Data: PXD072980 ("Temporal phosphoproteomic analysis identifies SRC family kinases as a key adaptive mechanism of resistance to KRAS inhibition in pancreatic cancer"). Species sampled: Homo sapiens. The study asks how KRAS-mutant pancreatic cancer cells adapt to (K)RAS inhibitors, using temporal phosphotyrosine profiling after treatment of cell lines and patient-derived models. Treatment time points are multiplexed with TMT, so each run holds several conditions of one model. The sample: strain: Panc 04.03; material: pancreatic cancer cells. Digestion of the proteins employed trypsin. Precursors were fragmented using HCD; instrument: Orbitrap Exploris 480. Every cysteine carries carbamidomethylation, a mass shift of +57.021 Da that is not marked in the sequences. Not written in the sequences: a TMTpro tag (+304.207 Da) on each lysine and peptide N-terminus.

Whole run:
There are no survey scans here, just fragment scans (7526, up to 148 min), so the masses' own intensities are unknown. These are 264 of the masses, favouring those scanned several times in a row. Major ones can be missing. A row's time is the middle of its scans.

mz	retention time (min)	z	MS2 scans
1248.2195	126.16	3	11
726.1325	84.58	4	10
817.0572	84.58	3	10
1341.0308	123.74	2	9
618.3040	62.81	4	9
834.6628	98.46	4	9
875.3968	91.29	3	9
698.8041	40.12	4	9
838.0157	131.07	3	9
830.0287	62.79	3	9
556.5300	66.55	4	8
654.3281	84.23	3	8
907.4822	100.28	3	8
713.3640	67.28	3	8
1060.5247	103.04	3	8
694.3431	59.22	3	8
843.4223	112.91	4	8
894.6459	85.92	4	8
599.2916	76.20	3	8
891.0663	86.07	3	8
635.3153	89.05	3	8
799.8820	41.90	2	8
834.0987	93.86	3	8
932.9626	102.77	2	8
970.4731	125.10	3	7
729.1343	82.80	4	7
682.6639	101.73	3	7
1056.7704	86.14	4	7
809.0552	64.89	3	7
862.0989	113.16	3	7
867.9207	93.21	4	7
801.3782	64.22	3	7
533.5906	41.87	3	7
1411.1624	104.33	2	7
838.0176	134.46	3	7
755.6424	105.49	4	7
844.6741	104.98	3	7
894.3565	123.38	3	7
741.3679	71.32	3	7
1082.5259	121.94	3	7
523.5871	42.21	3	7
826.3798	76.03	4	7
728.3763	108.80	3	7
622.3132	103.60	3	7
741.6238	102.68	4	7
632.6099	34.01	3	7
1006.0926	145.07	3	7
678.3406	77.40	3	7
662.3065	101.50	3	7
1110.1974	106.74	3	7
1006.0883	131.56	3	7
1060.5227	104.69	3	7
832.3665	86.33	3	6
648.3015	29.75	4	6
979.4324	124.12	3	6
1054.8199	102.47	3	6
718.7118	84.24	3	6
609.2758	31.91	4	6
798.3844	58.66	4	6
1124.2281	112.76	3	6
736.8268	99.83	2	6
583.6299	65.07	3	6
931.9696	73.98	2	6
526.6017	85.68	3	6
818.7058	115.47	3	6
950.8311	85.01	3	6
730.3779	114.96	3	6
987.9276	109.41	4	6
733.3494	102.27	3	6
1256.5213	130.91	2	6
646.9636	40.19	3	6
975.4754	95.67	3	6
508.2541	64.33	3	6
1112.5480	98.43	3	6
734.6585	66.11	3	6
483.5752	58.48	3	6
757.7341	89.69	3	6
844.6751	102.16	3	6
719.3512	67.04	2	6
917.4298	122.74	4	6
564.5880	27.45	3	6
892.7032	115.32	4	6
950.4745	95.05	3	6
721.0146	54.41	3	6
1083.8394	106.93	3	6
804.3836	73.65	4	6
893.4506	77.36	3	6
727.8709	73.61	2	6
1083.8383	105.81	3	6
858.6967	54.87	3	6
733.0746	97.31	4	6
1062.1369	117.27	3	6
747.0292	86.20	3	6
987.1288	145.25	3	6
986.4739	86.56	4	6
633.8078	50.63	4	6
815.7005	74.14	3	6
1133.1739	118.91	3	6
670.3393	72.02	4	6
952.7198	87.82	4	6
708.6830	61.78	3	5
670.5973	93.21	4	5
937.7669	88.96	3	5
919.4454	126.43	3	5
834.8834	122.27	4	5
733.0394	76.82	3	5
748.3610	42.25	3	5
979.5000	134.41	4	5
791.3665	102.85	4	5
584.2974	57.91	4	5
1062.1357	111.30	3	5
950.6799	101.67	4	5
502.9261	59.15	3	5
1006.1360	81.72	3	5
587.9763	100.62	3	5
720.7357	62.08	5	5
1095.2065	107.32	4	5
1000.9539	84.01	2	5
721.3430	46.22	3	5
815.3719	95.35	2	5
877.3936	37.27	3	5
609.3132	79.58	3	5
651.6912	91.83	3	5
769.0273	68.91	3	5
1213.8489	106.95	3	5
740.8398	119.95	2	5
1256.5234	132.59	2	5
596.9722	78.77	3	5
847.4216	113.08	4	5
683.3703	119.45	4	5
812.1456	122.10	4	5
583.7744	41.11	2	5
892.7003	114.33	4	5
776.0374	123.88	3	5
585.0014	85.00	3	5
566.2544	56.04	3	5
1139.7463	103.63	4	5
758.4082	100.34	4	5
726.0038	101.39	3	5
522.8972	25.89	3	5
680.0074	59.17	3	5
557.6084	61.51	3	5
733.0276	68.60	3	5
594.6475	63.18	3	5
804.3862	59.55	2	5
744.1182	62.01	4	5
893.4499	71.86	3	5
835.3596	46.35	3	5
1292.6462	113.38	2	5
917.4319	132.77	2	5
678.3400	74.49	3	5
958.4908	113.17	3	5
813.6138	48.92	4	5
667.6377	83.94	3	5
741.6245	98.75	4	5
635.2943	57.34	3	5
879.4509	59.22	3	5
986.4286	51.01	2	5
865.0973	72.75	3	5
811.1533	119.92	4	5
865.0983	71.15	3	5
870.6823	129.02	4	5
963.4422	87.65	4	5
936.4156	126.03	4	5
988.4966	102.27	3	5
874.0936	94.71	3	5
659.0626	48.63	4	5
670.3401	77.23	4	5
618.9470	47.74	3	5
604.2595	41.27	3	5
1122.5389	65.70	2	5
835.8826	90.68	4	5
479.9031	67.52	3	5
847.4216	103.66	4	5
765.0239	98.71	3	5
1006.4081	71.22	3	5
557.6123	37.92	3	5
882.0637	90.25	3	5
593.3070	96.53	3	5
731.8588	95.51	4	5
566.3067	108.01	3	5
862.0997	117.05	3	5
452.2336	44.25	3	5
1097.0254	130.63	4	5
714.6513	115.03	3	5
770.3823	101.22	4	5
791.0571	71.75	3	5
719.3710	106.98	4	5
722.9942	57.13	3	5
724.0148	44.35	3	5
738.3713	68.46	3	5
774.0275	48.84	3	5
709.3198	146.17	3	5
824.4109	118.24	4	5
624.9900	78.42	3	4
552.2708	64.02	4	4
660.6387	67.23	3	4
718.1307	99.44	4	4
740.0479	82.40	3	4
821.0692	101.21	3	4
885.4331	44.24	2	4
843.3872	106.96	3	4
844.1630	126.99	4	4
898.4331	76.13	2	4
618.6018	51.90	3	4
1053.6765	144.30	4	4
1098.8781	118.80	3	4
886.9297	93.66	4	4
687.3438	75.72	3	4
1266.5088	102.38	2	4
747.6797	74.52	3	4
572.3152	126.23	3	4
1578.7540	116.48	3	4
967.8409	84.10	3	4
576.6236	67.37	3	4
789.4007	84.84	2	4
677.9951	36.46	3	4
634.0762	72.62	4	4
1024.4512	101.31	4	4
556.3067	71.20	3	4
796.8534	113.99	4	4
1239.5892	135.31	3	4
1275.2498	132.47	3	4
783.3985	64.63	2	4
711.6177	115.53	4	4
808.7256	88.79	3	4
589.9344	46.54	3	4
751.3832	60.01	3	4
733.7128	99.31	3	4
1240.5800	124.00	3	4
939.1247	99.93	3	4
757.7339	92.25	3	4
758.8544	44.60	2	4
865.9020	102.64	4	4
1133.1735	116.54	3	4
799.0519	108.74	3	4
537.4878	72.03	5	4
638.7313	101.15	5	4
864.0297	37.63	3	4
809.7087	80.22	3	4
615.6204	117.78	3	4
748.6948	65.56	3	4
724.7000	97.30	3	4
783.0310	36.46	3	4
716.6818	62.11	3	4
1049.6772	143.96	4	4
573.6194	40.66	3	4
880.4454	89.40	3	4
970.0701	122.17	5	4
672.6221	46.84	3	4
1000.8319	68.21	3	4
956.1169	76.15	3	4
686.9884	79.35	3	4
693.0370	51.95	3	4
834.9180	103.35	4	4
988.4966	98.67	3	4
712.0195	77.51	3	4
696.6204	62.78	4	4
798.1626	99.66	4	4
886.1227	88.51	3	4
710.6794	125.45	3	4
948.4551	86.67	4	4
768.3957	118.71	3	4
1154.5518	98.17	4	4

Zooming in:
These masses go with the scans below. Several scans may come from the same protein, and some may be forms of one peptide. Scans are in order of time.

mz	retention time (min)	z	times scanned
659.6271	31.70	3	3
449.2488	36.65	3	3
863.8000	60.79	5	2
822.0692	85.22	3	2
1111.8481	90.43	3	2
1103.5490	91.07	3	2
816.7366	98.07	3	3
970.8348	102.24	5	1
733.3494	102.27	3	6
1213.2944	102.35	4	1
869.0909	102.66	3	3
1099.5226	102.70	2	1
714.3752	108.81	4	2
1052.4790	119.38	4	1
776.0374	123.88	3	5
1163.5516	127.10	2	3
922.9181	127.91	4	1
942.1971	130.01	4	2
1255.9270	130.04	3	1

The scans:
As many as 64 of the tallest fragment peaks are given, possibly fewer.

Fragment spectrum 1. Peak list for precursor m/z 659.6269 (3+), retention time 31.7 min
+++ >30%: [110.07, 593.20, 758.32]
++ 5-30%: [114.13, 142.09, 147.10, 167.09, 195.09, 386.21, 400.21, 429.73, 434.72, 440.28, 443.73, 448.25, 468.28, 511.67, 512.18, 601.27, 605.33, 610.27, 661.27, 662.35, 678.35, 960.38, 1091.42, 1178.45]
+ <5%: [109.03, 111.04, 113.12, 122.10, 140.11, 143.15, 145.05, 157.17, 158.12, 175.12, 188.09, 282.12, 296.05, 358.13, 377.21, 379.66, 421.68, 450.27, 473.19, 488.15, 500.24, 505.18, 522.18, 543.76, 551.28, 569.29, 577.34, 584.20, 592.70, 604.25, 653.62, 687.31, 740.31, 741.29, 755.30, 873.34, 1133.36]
Top candidate: YHGHSMSDPGVSY(+79.97)R
Estimated confidence: almost certain, 99%
Protein: Pyruvate dehydrogenase E1 component subunit alpha, somatic form, mitochondrial (PDHA1, P08559) (or a close relative)
What each peak is: 175.12 is y1; 505.18 is y3; 604.25 is y4; 661.27 is y5; 758.32 is y6; 379.66 is y6++; 873.34 is y7; 960.38 is y8; 1091.42 is y9; 1178.45 is y10; 755.30 is y13++; 468.28 is b1; 605.33 is b2; 662.35 is b3; 400.21 is b4++; 443.73 is b5++; 610.27 is b8++; 687.31 is b10++; 488.15 is y3-NH3; 740.31 is y6-H2O; 741.29 is y6-NH3; 434.72 is b5-H2O++; 500.24 is b6-H2O++; 543.76 is b7-H2O++; 601.27 is b8-H2O++; 440.28 is a1; 577.34 is a2; 653.62 is precursor-H2O+++; 167.09 is internal HG-CO; 195.09 is internal HG; 282.12 is internal GHS; 110.07 is imm H

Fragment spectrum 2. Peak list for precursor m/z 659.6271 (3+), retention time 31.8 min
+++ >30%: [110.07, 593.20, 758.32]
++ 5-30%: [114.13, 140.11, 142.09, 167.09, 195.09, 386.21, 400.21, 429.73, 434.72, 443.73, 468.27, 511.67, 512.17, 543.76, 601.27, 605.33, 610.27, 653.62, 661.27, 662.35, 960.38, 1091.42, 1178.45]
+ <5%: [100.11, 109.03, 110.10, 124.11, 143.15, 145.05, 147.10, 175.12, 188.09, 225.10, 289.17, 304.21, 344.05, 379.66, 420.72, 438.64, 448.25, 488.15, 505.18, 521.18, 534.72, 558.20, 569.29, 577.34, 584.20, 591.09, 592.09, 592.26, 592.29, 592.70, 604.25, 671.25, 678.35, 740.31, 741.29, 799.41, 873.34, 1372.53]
Same precursor as scan 1 and at about the same time. Shared peaks include that scan's y4, y5, y6, y6++, y7, y8, y9 and y10.
Top candidate: YHGHSMSDPGVSY(+79.97)R
Estimated confidence: almost certain, 99%
Protein: Pyruvate dehydrogenase E1 component subunit alpha, somatic form, mitochondrial (PDHA1, P08559) (or a close relative)
What each peak is: 175.12 is y1; 505.18 is y3; 604.25 is y4; 661.27 is y5; 758.32 is y6; 379.66 is y6++; 873.34 is y7; 960.38 is y8; 1091.42 is y9; 1178.45 is y10; 1372.53 is y12; 468.27 is b1; 605.33 is b2; 662.35 is b3; 799.41 is b4; 400.21 is b4++; 443.73 is b5++; 610.27 is b8++; 488.15 is y3-NH3; 740.31 is y6-H2O; 741.29 is y6-NH3; 434.72 is b5-H2O++; 543.76 is b7-H2O++; 601.27 is b8-H2O++; 577.34 is a2; 653.62 is precursor-H2O+++; 167.09 is internal HG-CO; 195.09 is internal HG; 225.10 is internal HS; 110.07 is imm H

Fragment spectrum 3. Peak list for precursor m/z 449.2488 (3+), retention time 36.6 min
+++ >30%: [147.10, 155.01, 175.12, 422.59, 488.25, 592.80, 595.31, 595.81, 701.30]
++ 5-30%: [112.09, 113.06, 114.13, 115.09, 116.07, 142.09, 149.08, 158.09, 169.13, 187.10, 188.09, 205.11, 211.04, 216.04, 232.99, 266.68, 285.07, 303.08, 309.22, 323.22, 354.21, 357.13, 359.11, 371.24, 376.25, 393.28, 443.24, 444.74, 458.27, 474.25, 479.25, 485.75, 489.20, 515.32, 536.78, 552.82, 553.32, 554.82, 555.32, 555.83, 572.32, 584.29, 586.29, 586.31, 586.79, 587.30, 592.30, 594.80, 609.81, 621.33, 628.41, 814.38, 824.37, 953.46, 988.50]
Top candidate: ARIY(+79.97)SPVR
Estimated confidence: almost certain, 99%
Protein: Pleckstrin homology domain-containing family A member 6 (PLEKHA6, Q9Y2H5)
What each peak is: 175.12 is y1; 371.24 is y3; 458.27 is y4; 701.30 is y5; 814.38 is y6; 485.75 is y7++; 376.25 is b1; 266.68 is b2++; 323.22 is b3++; 444.74 is b4++; 488.25 is b5++; 536.78 is b6++; 586.31 is b7++; 158.09 is y1-NH3; 354.21 is y3-NH3; 953.46 is y7-NH3; 515.32 is b2-NH3; 628.41 is b3-NH3; 479.25 is b5-H2O++; 443.24 is precursor-H2O+++; 112.09 is imm R-NH3; 216.04 is imm Y(ph)

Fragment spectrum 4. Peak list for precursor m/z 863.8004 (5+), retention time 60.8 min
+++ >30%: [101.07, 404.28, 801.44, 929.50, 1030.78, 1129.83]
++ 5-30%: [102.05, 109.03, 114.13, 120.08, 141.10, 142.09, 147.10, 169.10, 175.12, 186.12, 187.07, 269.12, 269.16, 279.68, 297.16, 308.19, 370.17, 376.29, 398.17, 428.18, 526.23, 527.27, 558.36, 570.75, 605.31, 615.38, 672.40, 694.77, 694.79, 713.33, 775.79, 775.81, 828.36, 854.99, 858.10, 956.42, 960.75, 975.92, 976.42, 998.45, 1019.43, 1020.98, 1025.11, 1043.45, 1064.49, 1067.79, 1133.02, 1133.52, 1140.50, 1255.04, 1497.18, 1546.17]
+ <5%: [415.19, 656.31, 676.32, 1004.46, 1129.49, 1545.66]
Top candidate: VPGGGEQPAQPNGWQY(+79.97)HSPSRPGSTAFPSQDGETGGHR
Estimated confidence: highly likely, 85%
Protein: Pleckstrin homology domain-containing family A member 6 (PLEKHA6, Q9Y2H5)
What each peak is: 175.12 is y1; 527.27 is y5; 656.31 is y6; 713.33 is y7; 828.36 is y8; 956.42 is y9; 1043.45 is y10; 1140.50 is y11; 570.75 is y11++; 1020.98 is y20++; 1064.49 is y21++; 1133.02 is y22++; 1545.66 is y28++; 1030.78 is y28+++; 1129.49 is y31+++; 404.28 is b1; 558.36 is b3; 615.38 is b4; 672.40 is b5; 801.44 is b6; 929.50 is b7; 376.29 is a1; 141.10 is internal PA-CO; 169.10 is internal PA; 187.07 is internal GE; 269.12 is internal PNG; 297.16 is internal QPA; 398.17 is internal PGGGE; 428.18 is internal PSQD; 526.23 is internal PGGGEQ; 101.07 is imm Q; 102.05 is imm E; 120.08 is imm F; 1133.52 is y22++ isotope; 1546.17 is y28++ isotope

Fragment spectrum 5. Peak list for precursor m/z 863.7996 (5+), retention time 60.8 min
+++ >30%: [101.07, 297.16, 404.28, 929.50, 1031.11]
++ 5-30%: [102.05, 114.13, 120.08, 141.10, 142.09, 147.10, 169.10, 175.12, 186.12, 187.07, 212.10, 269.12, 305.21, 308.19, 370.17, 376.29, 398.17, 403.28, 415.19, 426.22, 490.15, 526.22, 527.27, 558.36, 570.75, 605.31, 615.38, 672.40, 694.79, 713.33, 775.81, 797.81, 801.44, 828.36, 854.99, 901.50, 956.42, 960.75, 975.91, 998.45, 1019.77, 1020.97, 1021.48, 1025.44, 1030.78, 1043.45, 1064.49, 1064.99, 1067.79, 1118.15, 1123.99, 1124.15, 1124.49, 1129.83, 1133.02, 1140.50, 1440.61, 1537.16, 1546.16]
The same precursor as scan 4 and at about the same time. Shared peaks include that scan's y9, y10, y11, y11++, y20++, y21++, y22++ and y28+++.
Top candidate: VPGGGEQPAQPNGWQY(+79.97)HSPSRPGSTAFPSQDGETGGHR
Estimated confidence: highly likely, 85%
Protein: Pleckstrin homology domain-containing family A member 6 (PLEKHA6, Q9Y2H5)
What each peak is: 175.12 is y1; 426.22 is y4; 527.27 is y5; 713.33 is y7; 828.36 is y8; 956.42 is y9; 1043.45 is y10; 1140.50 is y11; 570.75 is y11++; 1020.97 is y20++; 1064.49 is y21++; 1133.02 is y22++; 1030.78 is y28+++; 404.28 is b1; 558.36 is b3; 615.38 is b4; 672.40 is b5; 801.44 is b6; 929.50 is b7; 1025.44 is y10-H2O; 1537.16 is y28-NH3++; 376.29 is a1; 901.50 is a7; 141.10 is internal PA-CO; 169.10 is internal PA; 187.07 is internal GE; 212.10 is internal PN; 269.12 is internal PNG; 297.16 is internal QPA; 398.17 is internal PGGGE; 526.22 is internal PGGGEQ; 101.07 is imm Q; 102.05 is imm E; 120.08 is imm F; 305.21 is intact tag; 1021.48 is y20++ isotope; 1064.99 is y21++ isotope

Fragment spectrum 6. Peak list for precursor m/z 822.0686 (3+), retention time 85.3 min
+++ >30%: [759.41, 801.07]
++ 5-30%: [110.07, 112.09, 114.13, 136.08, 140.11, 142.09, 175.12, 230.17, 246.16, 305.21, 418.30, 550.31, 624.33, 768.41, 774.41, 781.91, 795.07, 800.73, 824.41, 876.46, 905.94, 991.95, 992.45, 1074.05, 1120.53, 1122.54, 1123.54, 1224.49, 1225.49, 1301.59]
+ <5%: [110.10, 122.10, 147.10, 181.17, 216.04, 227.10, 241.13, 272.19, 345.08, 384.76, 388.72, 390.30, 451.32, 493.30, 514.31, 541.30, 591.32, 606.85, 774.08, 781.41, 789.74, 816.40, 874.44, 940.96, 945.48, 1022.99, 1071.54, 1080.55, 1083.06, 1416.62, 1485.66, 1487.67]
Top candidate: LPPRSEDIY(+79.97)ADPAAYVM(+15.99)R
Estimated confidence: more likely than not, 65%
Could also be: LPPRSEDIYADPAAY(+79.97)VM(+15.99)R - less likely, 25%
Protein: Pleckstrin homology domain-containing family A member 6 (PLEKHA6, Q9Y2H5)
What each peak is, taking the likeliest candidate: 175.12 is y1; 418.30 is b1; 384.76 is b4++; 550.31 is b7++; 606.85 is b8++; 940.96 is b14++; 591.32 is y5-CH4SO; 759.41 is y7-CH4SO; 874.44 is y8-CH4SO; 945.48 is y9-CH4SO; 992.45 is y9-NH3; 1301.59 is y11-CH4SO; 1416.62 is y12-CH4SO; 541.30 is b7-H2O++; 390.30 is a1; 800.73 is precursor-CH4SO+++; 816.40 is precursor-NH3+++; 112.09 is imm R-NH3; 136.08 is imm Y; 216.04 is imm Y(ph); 305.21 is intact tag

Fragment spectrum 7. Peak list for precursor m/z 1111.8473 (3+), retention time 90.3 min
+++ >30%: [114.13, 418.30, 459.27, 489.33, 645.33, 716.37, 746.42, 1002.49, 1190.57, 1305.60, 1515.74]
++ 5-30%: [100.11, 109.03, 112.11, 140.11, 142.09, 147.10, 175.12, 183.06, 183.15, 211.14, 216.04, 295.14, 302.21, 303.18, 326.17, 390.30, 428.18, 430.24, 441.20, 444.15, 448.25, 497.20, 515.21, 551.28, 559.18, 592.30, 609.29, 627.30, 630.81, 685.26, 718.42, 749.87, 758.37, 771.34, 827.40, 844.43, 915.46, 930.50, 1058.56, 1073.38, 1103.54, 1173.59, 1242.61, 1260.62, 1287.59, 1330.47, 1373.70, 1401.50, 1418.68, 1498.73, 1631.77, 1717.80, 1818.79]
Top candidate: IAPCPSQDSLY(+79.97)SDPLDSTSAQAGEGVQR
Estimated confidence: highly likely, 95%
Could also be: IAPCPSQDSLYS(+79.97)DPLDSTSAQAGEGVQR - less likely, 5%
Protein: Docking protein 1 (DOK1, Q99704)
What each peak is, taking the likeliest candidate: 175.12 is y1; 303.18 is y2; 459.27 is y4; 645.33 is y6; 716.37 is y7; 844.43 is y8; 915.46 is y9; 1002.49 is y10; 1103.54 is y11; 1190.57 is y12; 1305.60 is y13; 1418.68 is y14; 1515.74 is y15; 758.37 is y15++; 1717.80 is y17; 418.30 is b1; 489.33 is b2; 746.42 is b4; 930.50 is b6; 1058.56 is b7; 1173.59 is b8; 1260.62 is b9; 1373.70 is b10; 1818.79 is b13; 827.40 is y8-NH3; 1287.59 is y13-H2O; 1242.61 is b9-H2O; 390.30 is a1; 718.42 is a4; 183.15 is internal PL-CO; 211.14 is internal PL; 326.17 is internal DPL; 428.18 is internal PSQD; 441.20 is internal DPLD; 444.15 is internal SLY(+79.97); 515.21 is internal PSQDS; 559.18 is internal DSLY(+79.97); 685.26 is internal PCPSQD; 216.04 is imm Y(ph)

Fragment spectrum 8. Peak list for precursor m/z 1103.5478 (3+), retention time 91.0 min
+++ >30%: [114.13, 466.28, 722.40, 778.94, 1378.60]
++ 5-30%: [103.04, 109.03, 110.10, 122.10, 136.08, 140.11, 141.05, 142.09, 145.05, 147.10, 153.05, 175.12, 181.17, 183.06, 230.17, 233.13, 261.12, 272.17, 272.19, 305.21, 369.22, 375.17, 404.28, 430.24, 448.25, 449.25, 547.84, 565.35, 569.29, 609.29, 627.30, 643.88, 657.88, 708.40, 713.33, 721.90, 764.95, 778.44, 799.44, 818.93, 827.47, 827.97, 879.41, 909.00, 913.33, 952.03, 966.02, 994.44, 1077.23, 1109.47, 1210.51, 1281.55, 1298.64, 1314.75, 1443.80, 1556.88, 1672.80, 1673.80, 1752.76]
Top candidate: VKEEGYELPYNPATDDY(+79.97)AVPPPR
Estimated confidence: almost certain, 99%
Protein: Docking protein 1 (DOK1, Q99704)
What each peak is: 175.12 is y1; 272.17 is y2; 369.22 is y3; 466.28 is y4; 565.35 is y5; 879.41 is y7; 994.44 is y8; 1109.47 is y9; 1210.51 is y10; 1281.55 is y11; 1378.60 is y12; 1752.76 is y15; 404.28 is b1; 547.84 is b4++; 1314.75 is b6; 657.88 is b6++; 1443.80 is b7; 722.40 is b7++; 1556.88 is b8; 778.94 is b8++; 827.47 is b9++; 909.00 is b10++; 966.02 is b11++; 449.25 is y4-NH3; 233.13 is internal PY-CO; 261.12 is internal PY; 375.17 is internal PYN; 136.08 is imm Y; 305.21 is intact tag; 827.97 is b9++ isotope

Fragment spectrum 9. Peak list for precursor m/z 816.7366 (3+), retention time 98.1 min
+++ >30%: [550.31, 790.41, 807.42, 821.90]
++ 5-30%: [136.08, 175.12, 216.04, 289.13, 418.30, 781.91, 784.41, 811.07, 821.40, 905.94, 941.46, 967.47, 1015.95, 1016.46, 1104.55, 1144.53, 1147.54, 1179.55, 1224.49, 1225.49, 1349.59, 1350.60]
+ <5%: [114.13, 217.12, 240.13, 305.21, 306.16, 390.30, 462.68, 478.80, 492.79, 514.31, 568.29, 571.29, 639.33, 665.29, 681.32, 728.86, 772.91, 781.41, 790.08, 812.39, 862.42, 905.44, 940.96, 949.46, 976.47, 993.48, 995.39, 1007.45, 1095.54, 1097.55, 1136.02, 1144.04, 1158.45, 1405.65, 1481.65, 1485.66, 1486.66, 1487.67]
Top candidate: LPPRSEDIY(+79.97)ADPAAYVMR
Estimated confidence: almost certain, 99%
Protein: Pleckstrin homology domain-containing family A member 6 (PLEKHA6, Q9Y2H5)
What each peak is: 175.12 is y1; 306.16 is y2; 568.29 is y4; 639.33 is y5; 807.42 is y7; 993.48 is y9; 1349.59 is y11; 1015.95 is y17++; 418.30 is b1; 492.79 is b6++; 550.31 is b7++; 821.40 is b11++; 905.44 is b13++; 940.96 is b14++; 289.13 is y2-NH3; 1007.45 is y17-NH3++; 812.39 is b11-H2O++; 390.30 is a1; 811.07 is precursor-NH3+++; 240.13 is internal PAA; 136.08 is imm Y; 216.04 is imm Y(ph); 305.21 is intact tag; 821.90 is b11++ isotope; 1350.60 is y11 isotope

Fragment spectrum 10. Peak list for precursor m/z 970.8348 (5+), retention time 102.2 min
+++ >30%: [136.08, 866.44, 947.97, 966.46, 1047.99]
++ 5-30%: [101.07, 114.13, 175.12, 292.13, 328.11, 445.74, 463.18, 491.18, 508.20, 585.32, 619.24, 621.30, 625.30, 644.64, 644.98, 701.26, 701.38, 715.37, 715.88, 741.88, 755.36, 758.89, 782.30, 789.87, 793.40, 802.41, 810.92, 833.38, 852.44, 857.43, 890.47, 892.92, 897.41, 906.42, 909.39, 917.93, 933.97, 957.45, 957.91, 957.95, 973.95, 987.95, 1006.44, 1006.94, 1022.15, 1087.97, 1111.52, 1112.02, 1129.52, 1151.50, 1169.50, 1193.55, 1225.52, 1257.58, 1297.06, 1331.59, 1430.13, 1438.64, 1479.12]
Top candidate: RVPEYYGPYSSQY(+79.97)PDDYQYYPPGVRPESICSMPAYDR
Estimated confidence: about even, 50%
Could also be: RVPEYYGPYSSQYPDDY(+79.97)QYYPPGVRPESICSMPAYDR - less likely, 15%; RVPEYYGPYSSQYPDDYQYYPPGVRPESICSMPAY(+79.97)DR - less likely, 5%; RVPEY(+79.97)YGPYSSQYPDDYQYYPPGVRPESICSMPAYDR - less likely, 5%
Protein: Pleckstrin homology domain-containing family A member 6 (PLEKHA6, Q9Y2H5), if the peptide is right
What each peak is, taking the likeliest candidate: 175.12 is y1; 621.30 is y5; 917.93 is y16++; 966.46 is y17++; 644.64 is y17+++; 1047.99 is y18++; 1129.52 is y19++; 1193.55 is y20++; 1438.64 is y24++; 585.32 is b7++; 715.37 is b9++; 758.89 is b10++; 802.41 is b11++; 866.44 is b12++; 987.95 is b13++; 1151.50 is b16++; 1297.06 is b18++; 957.45 is y17-H2O++; 957.95 is y17-NH3++; 1430.13 is y24-NH3++; 793.40 is b11-H2O++; 857.43 is b12-H2O++; 292.13 is internal YQ; 328.11 is internal PDD; 491.18 is internal PDDY; 619.24 is internal PDDYQ; 782.30 is internal PDDYQY; 101.07 is imm Q; 136.08 is imm Y; 644.98 is y17+++ isotope; 715.88 is b9++ isotope

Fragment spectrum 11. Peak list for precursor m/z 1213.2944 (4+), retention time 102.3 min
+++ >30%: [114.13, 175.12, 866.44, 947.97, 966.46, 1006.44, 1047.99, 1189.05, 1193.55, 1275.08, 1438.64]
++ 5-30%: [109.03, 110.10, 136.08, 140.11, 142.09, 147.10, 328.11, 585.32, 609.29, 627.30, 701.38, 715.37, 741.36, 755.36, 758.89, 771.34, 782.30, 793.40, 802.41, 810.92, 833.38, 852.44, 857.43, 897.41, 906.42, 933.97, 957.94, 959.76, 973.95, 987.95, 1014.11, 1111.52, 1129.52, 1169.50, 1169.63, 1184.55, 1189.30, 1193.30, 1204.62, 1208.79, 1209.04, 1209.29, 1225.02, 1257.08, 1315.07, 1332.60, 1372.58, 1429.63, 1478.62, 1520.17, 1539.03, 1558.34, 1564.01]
Top candidate: RVPEYYGPYSSQYPDDYQY(+79.97)YPPGVRPESICSMPAYDR
Estimated confidence: less likely, 35%
Could also be: RVPEYYGPYSSQYPDDYQYY(+79.97)PPGVRPESICSMPAYDR - less likely, 20%; RVPEYYGPYSSQYPDDYQYYPPGVRPESICSMPAY(+79.97)DR - less likely, 15%; RVPEYYGPYSSQYPDDY(+79.97)QYYPPGVRPESICSMPAYDR - less likely, 15%
Protein: Pleckstrin homology domain-containing family A member 6 (PLEKHA6, Q9Y2H5)
What each peak is, taking the likeliest candidate: 175.12 is y1; 966.46 is y17++; 1047.99 is y18++; 1169.50 is y19++; 1315.07 is y21++; 1372.58 is y22++; 1478.62 is y24++; 1169.63 is b7; 585.32 is b7++; 715.37 is b9++; 758.89 is b10++; 802.41 is b11++; 866.44 is b12++; 947.97 is b13++; 1111.52 is b16++; 1257.08 is b18++; 957.94 is y17-NH3++; 1225.02 is y20-NH3++; 793.40 is b11-H2O++; 857.43 is b12-H2O++; 1184.55 is b17-NH3++; 1208.79 is precursor-H2O++++; 1209.04 is precursor-NH3++++; 328.11 is internal PDD; 136.08 is imm Y; 1209.29 is precursor-NH3++++ isotope

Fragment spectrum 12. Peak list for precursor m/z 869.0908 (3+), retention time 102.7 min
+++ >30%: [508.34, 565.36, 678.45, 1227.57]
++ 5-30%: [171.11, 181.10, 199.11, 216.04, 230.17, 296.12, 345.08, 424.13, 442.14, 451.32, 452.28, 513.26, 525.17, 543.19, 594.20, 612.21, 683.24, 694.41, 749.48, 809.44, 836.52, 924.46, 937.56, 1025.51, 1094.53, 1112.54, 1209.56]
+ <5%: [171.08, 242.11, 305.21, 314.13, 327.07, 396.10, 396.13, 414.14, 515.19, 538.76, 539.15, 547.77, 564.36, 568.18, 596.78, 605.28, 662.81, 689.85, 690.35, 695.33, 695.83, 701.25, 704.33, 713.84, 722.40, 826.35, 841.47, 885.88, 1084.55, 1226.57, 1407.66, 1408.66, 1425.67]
Top candidate: FLEDDTSDPTY(+79.97)TSALGGK
Estimated confidence: highly likely, 85%
Could also be: FLEDDTSDPT(+79.97)YTSALGGK - less likely, 10%
Protein: Ephrin type-B receptor 2 (EPHB2, P29323)
What each peak is, taking the likeliest candidate: 451.32 is y1; 508.34 is y2; 678.45 is y4; 749.48 is y5; 836.52 is y6; 937.56 is y7; 689.85 is y10++; 452.28 is b1; 565.36 is b2; 694.41 is b3; 809.44 is b4; 924.46 is b5; 1025.51 is b6; 1112.54 is b7; 1227.57 is b8; 1425.67 is b10; 1094.53 is b7-H2O; 1209.56 is b8-H2O; 1407.66 is b10-H2O; 1084.55 is a7; 171.11 is internal LG; 181.10 is internal PT-H2O; 199.11 is internal PT; 296.12 is internal DPT-H2O; 314.13 is internal DPT; 327.07 is internal TY(+79.97)-H2O; 345.08 is internal TY(+79.97); 424.13 is internal PTY(+79.97)-H2O; 442.14 is internal PTY(+79.97); 543.19 is internal PTY(+79.97)T; 701.25 is internal PTY(+79.97)TSA; 216.04 is imm Y(ph); 305.21 is intact tag; 690.35 is y10++ isotope; 1408.66 is b10-H2O isotope

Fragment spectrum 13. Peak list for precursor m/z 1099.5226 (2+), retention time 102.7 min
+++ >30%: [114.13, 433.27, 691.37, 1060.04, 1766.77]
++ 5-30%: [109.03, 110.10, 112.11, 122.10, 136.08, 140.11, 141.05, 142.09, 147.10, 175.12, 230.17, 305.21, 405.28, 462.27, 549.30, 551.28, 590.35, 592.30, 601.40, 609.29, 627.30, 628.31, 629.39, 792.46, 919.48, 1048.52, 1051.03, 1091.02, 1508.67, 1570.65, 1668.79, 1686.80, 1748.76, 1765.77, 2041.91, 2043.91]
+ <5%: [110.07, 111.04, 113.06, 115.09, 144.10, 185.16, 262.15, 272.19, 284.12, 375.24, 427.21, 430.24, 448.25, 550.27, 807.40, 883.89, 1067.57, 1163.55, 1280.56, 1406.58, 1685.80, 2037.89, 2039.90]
Top candidate: QPVYY(+79.97)DELDAASSSLR
Estimated confidence: almost certain, 98%
Protein: Pleckstrin homology domain-containing family A member 6 (PLEKHA6, Q9Y2H5)
What each peak is: 175.12 is y1; 375.24 is y3; 462.27 is y4; 549.30 is y5; 691.37 is y7; 919.48 is y9; 1048.52 is y10; 1163.55 is y11; 1406.58 is y12; 1765.77 is y15; 433.27 is b1; 629.39 is b3; 792.46 is b4; 405.28 is a1; 601.40 is a3; 136.08 is imm Y; 305.21 is intact tag

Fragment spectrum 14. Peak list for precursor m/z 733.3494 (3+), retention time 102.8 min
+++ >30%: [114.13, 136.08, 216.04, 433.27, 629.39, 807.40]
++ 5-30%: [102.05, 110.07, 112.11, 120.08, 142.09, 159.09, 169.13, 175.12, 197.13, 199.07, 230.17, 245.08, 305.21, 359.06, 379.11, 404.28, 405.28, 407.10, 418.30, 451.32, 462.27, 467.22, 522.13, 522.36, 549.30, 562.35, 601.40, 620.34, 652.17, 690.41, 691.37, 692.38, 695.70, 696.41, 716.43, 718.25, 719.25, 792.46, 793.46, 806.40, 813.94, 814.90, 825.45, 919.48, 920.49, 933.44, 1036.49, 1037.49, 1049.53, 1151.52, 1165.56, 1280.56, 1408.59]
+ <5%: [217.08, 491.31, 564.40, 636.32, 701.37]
The same neutral mass as scan 13, in a different charge state and at about the same time. Recurring here: scan 13's b1, b3, b4, y1, y4, y5, y7 and y9.
Top candidate: QPVYY(+79.97)DELDAASSSLR
Estimated confidence: almost certain, 98%
Protein: Pleckstrin homology domain-containing family A member 6 (PLEKHA6, Q9Y2H5)
What each peak is: 175.12 is y1; 462.27 is y4; 549.30 is y5; 620.34 is y6; 691.37 is y7; 806.40 is y8; 919.48 is y9; 433.27 is b1; 629.39 is b3; 792.46 is b4; 405.28 is a1; 601.40 is a3; 522.13 is internal YY(+79.97)D; 718.25 is internal PVYY(+79.97)D; 102.05 is imm E; 136.08 is imm Y; 216.04 is imm Y(ph); 305.21 is intact tag

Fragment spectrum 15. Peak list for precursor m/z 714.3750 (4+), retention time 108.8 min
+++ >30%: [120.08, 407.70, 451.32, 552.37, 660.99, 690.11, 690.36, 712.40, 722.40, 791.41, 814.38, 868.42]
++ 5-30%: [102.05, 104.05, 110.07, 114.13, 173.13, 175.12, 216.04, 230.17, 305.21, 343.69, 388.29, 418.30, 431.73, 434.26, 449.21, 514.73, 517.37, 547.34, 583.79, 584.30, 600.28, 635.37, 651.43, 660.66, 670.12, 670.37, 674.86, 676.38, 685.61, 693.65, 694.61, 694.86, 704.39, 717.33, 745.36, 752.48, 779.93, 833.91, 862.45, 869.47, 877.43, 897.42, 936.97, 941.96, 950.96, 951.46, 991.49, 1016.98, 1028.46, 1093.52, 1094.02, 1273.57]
Top candidate: EIEDAEKY(+79.97)SFMATVTK
Estimated confidence: almost certain, 99%
Protein: S-adenosylhomocysteine hydrolase-like protein 1 (AHCYL1, O43865)
What each peak is: 451.32 is y1; 552.37 is y2; 651.43 is y3; 752.48 is y4; 434.26 is b1; 547.34 is b2; 676.38 is b3; 791.41 is b4; 862.45 is b5; 991.49 is b6; 712.40 is b7++; 833.91 is b8++; 877.43 is b9++; 950.96 is b10++; 868.42 is b9-H2O++; 941.96 is b10-H2O++; 1093.52 is b13-H2O++; 102.05 is imm E; 104.05 is imm M; 120.08 is imm F; 216.04 is imm Y(ph); 305.21 is intact tag; 951.46 is b10++ isotope; 1094.02 is b13-H2O++ isotope

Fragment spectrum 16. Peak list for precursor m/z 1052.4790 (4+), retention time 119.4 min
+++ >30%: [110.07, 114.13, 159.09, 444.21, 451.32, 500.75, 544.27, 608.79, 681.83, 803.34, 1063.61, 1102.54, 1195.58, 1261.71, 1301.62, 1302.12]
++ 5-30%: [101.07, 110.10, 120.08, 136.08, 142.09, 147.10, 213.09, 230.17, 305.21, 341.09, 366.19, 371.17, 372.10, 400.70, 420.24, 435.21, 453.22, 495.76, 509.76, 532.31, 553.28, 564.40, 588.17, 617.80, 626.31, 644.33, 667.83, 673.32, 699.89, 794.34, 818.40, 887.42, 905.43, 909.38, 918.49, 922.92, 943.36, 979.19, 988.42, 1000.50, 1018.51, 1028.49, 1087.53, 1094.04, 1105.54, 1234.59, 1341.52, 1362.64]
Top candidate: DSHSSSLSEQY(+79.97)PDWPAEDMFDHPTPCELIK
Estimated confidence: almost certain, 99%
Protein: Cdc42 effector protein 3 (CDC42EP3, Q9UKI2)
What each peak is: 451.32 is y1; 564.40 is y2; 1063.61 is y6; 532.31 is y6++; 1261.71 is y8; 699.89 is y9++; 1102.54 is y16++; 1195.58 is y17++; 1301.62 is y19++; 420.24 is b1; 644.33 is b3; 366.19 is b4++; 818.40 is b5; 905.43 is b6; 453.22 is b6++; 1018.51 is b7; 509.76 is b7++; 1105.54 is b8; 553.28 is b8++; 1234.59 is b9; 617.80 is b9++; 1362.64 is b10; 681.83 is b10++; 803.34 is b11++; 909.38 is b13++; 400.70 is b5-H2O++; 887.42 is b6-H2O; 444.21 is b6-H2O++; 1000.50 is b7-H2O; 500.75 is b7-H2O++; 1087.53 is b8-H2O; 544.27 is b8-H2O++; 608.79 is b9-H2O++; 794.34 is b11-H2O++; 213.09 is internal PD; 341.09 is internal Y(+79.97)P; 372.10 is internal QY(+79.97); 588.17 is internal SEQY(+79.97); 101.07 is imm Q; 110.07 is imm H; 120.08 is imm F; 136.08 is imm Y; 159.09 is imm W; 305.21 is intact tag; 1302.12 is y19++ isotope

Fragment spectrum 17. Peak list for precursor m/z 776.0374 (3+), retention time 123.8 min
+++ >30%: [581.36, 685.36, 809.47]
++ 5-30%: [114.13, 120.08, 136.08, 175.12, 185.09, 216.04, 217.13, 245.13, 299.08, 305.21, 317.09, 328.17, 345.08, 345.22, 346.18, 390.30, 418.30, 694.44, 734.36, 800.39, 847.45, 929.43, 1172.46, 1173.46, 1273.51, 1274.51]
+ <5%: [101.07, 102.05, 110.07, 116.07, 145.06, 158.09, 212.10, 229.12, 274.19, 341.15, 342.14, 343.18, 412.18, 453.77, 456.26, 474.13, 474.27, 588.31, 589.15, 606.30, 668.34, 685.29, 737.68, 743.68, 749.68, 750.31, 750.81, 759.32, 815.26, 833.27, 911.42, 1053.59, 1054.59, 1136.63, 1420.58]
Top candidate: IYIDPFTY(+79.97)EDPNEAVR
Estimated confidence: almost certain, 99%
Protein: Ephrin type-B receptor 2 (EPHB2, P29323) (or a close relative)
What each peak is: 175.12 is y1; 274.19 is y2; 345.22 is y3; 474.27 is y4; 588.31 is y5; 685.36 is y6; 343.18 is y6++; 800.39 is y7; 929.43 is y8; 1172.46 is y9; 1273.51 is y10; 1420.58 is y11; 759.32 is y12++; 418.30 is b1; 581.36 is b2; 694.44 is b3; 809.47 is b4; 1053.59 is b6; 158.09 is y1-NH3; 456.26 is y4-H2O; 668.34 is y6-NH3; 911.42 is y8-H2O; 750.31 is y12-H2O++; 1136.63 is b7-H2O; 390.30 is a1; 212.10 is internal PN; 217.13 is internal PF-CO; 229.12 is internal ID; 245.13 is internal PF; 317.09 is internal TY(+79.97)-CO; 328.17 is internal PFT-H2O; 341.15 is internal PNE; 345.08 is internal TY(+79.97); 346.18 is internal PFT; 412.18 is internal PNEA; 474.13 is internal TY(+79.97)E; 589.15 is internal TY(+79.97)ED; 833.27 is internal PFTY(+79.97)ED; 102.05 is imm E; 120.08 is imm F; 136.08 is imm Y; 216.04 is imm Y(ph); 305.21 is intact tag; 750.81 is y12-H2O++ isotope; 1054.59 is b6 isotope; 1173.46 is y9 isotope; 1274.51 is y10 isotope

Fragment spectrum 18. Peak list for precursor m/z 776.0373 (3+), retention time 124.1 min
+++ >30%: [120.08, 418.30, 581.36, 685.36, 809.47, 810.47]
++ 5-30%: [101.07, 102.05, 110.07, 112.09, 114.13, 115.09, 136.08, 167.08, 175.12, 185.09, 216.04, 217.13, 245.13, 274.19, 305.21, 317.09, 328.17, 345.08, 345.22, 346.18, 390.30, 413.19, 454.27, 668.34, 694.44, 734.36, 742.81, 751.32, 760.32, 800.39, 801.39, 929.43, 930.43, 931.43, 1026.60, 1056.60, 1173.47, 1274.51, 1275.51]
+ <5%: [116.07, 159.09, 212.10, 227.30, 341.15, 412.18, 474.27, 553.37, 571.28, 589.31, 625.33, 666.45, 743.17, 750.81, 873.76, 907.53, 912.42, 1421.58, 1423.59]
Same precursor as scan 17 and at about the same time. Shared peaks include that scan's b4, y1, y2, y3, y4, y6, y7 and y8.
Top candidate: IYIDPFTY(+79.97)EDPNEAVR
Estimated confidence: highly likely, 90%
Could also be: IYIDPFT(+79.97)YEDPNEAVR - less likely, 5%
Protein: Ephrin type-B receptor 2 (EPHB2, P29323) (or a close relative)
What each peak is, taking the likeliest candidate: 175.12 is y1; 274.19 is y2; 345.22 is y3; 474.27 is y4; 685.36 is y6; 800.39 is y7; 929.43 is y8; 418.30 is b1; 581.36 is b2; 694.44 is b3; 809.47 is b4; 571.28 is y5-NH3; 668.34 is y6-NH3; 390.30 is a1; 553.37 is a2; 666.45 is a3; 212.10 is internal PN; 217.13 is internal PF-CO; 245.13 is internal PF; 317.09 is internal TY(+79.97)-CO; 328.17 is internal PFT-H2O; 341.15 is internal PNE; 345.08 is internal TY(+79.97); 346.18 is internal PFT; 412.18 is internal PNEA; 102.05 is imm E; 112.09 is imm R-NH3; 120.08 is imm F; 136.08 is imm Y; 216.04 is imm Y(ph); 305.21 is intact tag

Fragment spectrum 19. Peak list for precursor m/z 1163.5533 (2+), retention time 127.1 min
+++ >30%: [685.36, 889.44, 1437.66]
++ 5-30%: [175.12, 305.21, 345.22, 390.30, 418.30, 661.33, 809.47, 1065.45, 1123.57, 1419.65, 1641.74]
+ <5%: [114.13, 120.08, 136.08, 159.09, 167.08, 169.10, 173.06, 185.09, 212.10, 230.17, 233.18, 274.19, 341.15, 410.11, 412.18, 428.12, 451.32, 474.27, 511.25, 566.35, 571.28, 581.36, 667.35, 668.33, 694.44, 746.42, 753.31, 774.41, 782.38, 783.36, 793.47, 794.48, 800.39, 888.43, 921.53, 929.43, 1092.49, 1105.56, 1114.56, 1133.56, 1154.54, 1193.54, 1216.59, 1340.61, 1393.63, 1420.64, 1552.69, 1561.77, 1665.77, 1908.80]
Same neutral mass as scan 17, at another charge, but 3 min later. A modification may sit on another residue here, which would move the fragments between the two sites. The peaks in common include scan 17's b1, y1, y2, y3, y4, y6, y7 and y8.
Top candidate: IY(+79.97)IDPFTYEDPNEAVR
Estimated confidence: almost certain, 99%
Protein: Ephrin type-B receptor 2 (EPHB2, P29323) (or a close relative)
What each peak is: 175.12 is y1; 274.19 is y2; 345.22 is y3; 474.27 is y4; 685.36 is y6; 800.39 is y7; 929.43 is y8; 1092.49 is y9; 1193.54 is y10; 1340.61 is y11; 1437.66 is y12; 1552.69 is y13; 1665.77 is y14; 1908.80 is y15; 418.30 is b1; 661.33 is b2; 774.41 is b3; 889.44 is b4; 1133.56 is b6; 1641.74 is b10; 571.28 is y5-NH3; 667.35 is y6-H2O; 668.33 is y6-NH3; 782.38 is y7-H2O; 783.36 is y7-NH3; 1419.65 is y12-H2O; 1420.64 is y12-NH3; 1216.59 is b7-H2O; 390.30 is a1; 746.42 is a3; 1105.56 is a6; 1114.56 is precursor-H3PO4++; 1154.54 is precursor-H2O++; 212.10 is internal PN; 341.15 is internal PNE; 412.18 is internal PNEA; 511.25 is internal PNEAV; 753.31 is internal PFTYED; 120.08 is imm F; 136.08 is imm Y; 305.21 is intact tag

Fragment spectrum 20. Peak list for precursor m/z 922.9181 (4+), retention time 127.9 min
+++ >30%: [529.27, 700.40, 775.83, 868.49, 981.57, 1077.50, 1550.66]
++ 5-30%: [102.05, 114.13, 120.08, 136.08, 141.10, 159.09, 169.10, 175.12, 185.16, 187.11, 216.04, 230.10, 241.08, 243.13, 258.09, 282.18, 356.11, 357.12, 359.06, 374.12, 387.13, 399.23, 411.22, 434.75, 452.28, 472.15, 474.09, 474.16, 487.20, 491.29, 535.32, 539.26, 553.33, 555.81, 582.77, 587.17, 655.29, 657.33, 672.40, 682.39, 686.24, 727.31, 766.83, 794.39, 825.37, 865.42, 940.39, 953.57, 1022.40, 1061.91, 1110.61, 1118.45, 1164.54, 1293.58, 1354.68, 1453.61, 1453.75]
Top candidate: FTFPALEEDVIY(+79.97)DDVPCESPDAHQPGAER
Estimated confidence: almost certain, 99%
Protein: Rho guanine nucleotide exchange factor 10-like protein (ARHGEF10L, Q9HCE6)
What each peak is: 175.12 is y1; 529.27 is y5; 657.33 is y6; 794.39 is y7; 865.42 is y8; 1077.50 is y10; 539.26 is y10++; 1164.54 is y11; 582.77 is y11++; 1293.58 is y12; 1453.61 is y13; 727.31 is y13++; 1550.66 is y14; 775.83 is y14++; 825.37 is y15++; 940.39 is y17++; 1061.91 is y18++; 1118.45 is y19++; 452.28 is b1; 553.33 is b2; 700.40 is b3; 868.49 is b5; 981.57 is b6; 1110.61 is b7; 1354.68 is b9; 1453.75 is b10; 766.83 is y14-H2O++; 535.32 is b2-H2O; 682.39 is b3-H2O; 672.40 is a3; 953.57 is a6; 141.10 is internal PA-CO; 169.10 is internal PA; 230.10 is internal PC-CO; 243.13 is internal LE; 258.09 is internal PC; 282.18 is internal PAL; 356.11 is internal EED-H2O; 357.12 is internal IY(+79.97); 359.06 is internal Y(+79.97)D; 374.12 is internal EED; 387.13 is internal PCE; 411.22 is internal PALE; 472.15 is internal IY(+79.97)D; 474.09 is internal Y(+79.97)DD; 474.16 is internal PCES; 487.20 is internal LEED; 587.17 is internal IY(+79.97)DD; 655.29 is internal PALEED; 686.24 is internal PCESPD; 102.05 is imm E; 120.08 is imm F; 136.08 is imm Y; 216.04 is imm Y(ph)

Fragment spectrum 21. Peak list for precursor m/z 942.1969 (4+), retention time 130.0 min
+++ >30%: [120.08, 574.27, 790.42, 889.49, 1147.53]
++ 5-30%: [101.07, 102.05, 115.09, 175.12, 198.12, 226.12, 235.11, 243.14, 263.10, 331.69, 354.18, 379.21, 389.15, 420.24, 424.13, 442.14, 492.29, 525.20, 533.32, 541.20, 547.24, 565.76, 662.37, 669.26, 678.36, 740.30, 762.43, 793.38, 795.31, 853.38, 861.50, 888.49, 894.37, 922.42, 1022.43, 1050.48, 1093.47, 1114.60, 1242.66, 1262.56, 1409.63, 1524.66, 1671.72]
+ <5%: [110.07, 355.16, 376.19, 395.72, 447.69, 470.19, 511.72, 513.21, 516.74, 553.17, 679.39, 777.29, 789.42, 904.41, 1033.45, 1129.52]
Top candidate: DIEQVPQQPTY(+79.97)VQALFDFDPQEDGELGFR
Estimated confidence: highly likely, 85%
Could also be: DIEQVPQQPT(+79.97)YVQALFDFDPQEDGELGFR - less likely, 10%
Protein: Growth factor receptor-bound protein 2 (GRB2, P62993)
What each peak is, taking the likeliest candidate: 175.12 is y1; 379.21 is y3; 492.29 is y4; 678.36 is y6; 793.38 is y7; 922.42 is y8; 1050.48 is y9; 1147.53 is y10; 574.27 is y10++; 1262.56 is y11; 1409.63 is y12; 1524.66 is y13; 1671.72 is y14; 420.24 is b1; 533.32 is b2; 662.37 is b3; 790.42 is b4; 889.49 is b5; 1114.60 is b7; 1242.66 is b8; 904.41 is y8-H2O; 1033.45 is y9-NH3; 516.74 is y9-H2O++; 1129.52 is y10-H2O; 565.76 is y10-NH3++; 762.43 is a4; 861.50 is a5; 198.12 is internal PQ-CO; 226.12 is internal PQ; 235.11 is internal FD-CO; 263.10 is internal FD; 354.18 is internal PQQ; 355.16 is internal PQE; 376.19 is internal LFD; 424.13 is internal PTY(+79.97)-H2O; 442.14 is internal PTY(+79.97); 470.19 is internal DPQE; 525.20 is internal FDFD; 541.20 is internal PTY(+79.97)V; 669.26 is internal PTY(+79.97)VQ; 740.30 is internal PTY(+79.97)VQA; 795.31 is internal PQQPTY(+79.97); 101.07 is imm Q; 102.05 is imm E; 120.08 is imm F

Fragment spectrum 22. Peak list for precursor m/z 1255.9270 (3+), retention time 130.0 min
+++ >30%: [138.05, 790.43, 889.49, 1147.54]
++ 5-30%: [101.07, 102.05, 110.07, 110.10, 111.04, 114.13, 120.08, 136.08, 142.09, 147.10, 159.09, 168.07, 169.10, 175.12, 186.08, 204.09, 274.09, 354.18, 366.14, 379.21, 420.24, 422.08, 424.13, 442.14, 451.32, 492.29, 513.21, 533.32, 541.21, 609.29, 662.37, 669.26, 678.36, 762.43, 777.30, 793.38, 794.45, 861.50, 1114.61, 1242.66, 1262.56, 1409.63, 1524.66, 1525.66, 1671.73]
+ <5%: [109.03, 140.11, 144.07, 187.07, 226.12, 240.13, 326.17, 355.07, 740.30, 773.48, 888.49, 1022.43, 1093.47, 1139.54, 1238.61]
Same neutral mass as scan 21, at another charge and at about the same time. Recurring here: that scan's y4, y6, y7, y10, y11, y12, y13 and y14.
Top candidate: DIEQVPQQPTY(+79.97)VQALFDFDPQEDGELGFR
Estimated confidence: highly likely, 90%
Could also be: DIEQVPQQPT(+79.97)YVQALFDFDPQEDGELGFR - less likely, 5%
Protein: Growth factor receptor-bound protein 2 (GRB2, P62993)
What each peak is, taking the likeliest candidate: 175.12 is y1; 379.21 is y3; 492.29 is y4; 678.36 is y6; 793.38 is y7; 1147.54 is y10; 1262.56 is y11; 1409.63 is y12; 1524.66 is y13; 1671.73 is y14; 420.24 is b1; 533.32 is b2; 662.37 is b3; 790.43 is b4; 889.49 is b5; 1114.61 is b7; 1242.66 is b8; 762.43 is a4; 861.50 is a5; 187.07 is internal GE; 226.12 is internal PQ; 354.18 is internal PQQ; 424.13 is internal PTY(+79.97)-H2O; 442.14 is internal PTY(+79.97); 541.21 is internal PTY(+79.97)V; 669.26 is internal PTY(+79.97)VQ; 740.30 is internal PTY(+79.97)VQA; 101.07 is imm Q; 102.05 is imm E; 120.08 is imm F; 136.08 is imm Y; 1525.66 is y13 isotope

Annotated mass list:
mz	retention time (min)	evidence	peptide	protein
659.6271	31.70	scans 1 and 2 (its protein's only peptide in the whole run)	YHGHSMSDPGVSY(+79.97)R	PDHA1 (or a close relative) (rests on one peptide)
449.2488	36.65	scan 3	ARIY(+79.97)SPVR	PLEKHA6
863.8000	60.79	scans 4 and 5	VPGGGEQPAQPNGWQY(+79.97)HSPSRPGSTAFPSQDGETGGHR	PLEKHA6
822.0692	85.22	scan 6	LPPRSEDIY(+79.97)ADPAAYVM(+15.99)R (site uncertain)	PLEKHA6
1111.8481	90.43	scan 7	IAPCPSQDSLY(+79.97)SDPLDSTSAQAGEGVQR (site uncertain)	DOK1
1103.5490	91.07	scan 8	VKEEGYELPYNPATDDY(+79.97)AVPPPR	DOK1
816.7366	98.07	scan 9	LPPRSEDIY(+79.97)ADPAAYVMR	PLEKHA6
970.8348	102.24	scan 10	RVPEYYGPYSSQY(+79.97)PDDYQYYPPGVRPESICSMPAYDR (only a guess)	PLEKHA6, if the peptide is right
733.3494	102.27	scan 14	QPVYY(+79.97)DELDAASSSLR	PLEKHA6
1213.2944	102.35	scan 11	RVPEYYGPYSSQYPDDYQY(+79.97)YPPGVRPESICSMPAYDR (site uncertain)	PLEKHA6
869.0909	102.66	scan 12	FLEDDTSDPTY(+79.97)TSALGGK (site uncertain)	EPHB2
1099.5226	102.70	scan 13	QPVYY(+79.97)DELDAASSSLR	PLEKHA6
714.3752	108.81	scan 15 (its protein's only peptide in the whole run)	EIEDAEKY(+79.97)SFMATVTK	AHCYL1 (rests on one peptide)
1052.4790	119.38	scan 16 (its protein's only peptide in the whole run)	DSHSSSLSEQY(+79.97)PDWPAEDMFDHPTPCELIK	CDC42EP3 (rests on one peptide)
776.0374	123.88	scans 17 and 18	IYIDPFTY(+79.97)EDPNEAVR	EPHB2 (or a close relative)
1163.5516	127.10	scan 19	IY(+79.97)IDPFTYEDPNEAVR	EPHB2 (or a close relative)
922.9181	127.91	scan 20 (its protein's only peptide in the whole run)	FTFPALEEDVIY(+79.97)DDVPCESPDAHQPGAER	ARHGEF10L (rests on one peptide)
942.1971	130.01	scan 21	DIEQVPQQPTY(+79.97)VQALFDFDPQEDGELGFR (site uncertain)	GRB2
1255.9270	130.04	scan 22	DIEQVPQQPTY(+79.97)VQALFDFDPQEDGELGFR (site uncertain)	GRB2

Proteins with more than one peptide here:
- Scans 3, 4, 5, 6, 9, 11, 13 and 14: 5 peptides of Pleckstrin homology domain-containing family A member 6 (PLEKHA6, Q9Y2H5). These scans cover residues 259-296, 346-382, 430-445, 468-475 and 484-501 of its 1048 residues. Scan 10 may belong here too.
- Scans 7 and 8: 2 peptides of Docking protein 1 (DOK1, Q99704). These scans cover residues 305-332 and 393-415 of its 481 residues.
- Scans 12, 17, 18 and 19: 2 peptides of Ephrin type-B receptor 2 (EPHB2, P29323). These scans cover residues 595-610 and 770-787 of its 1055 residues. 1 of the peptides could also come from a close relative.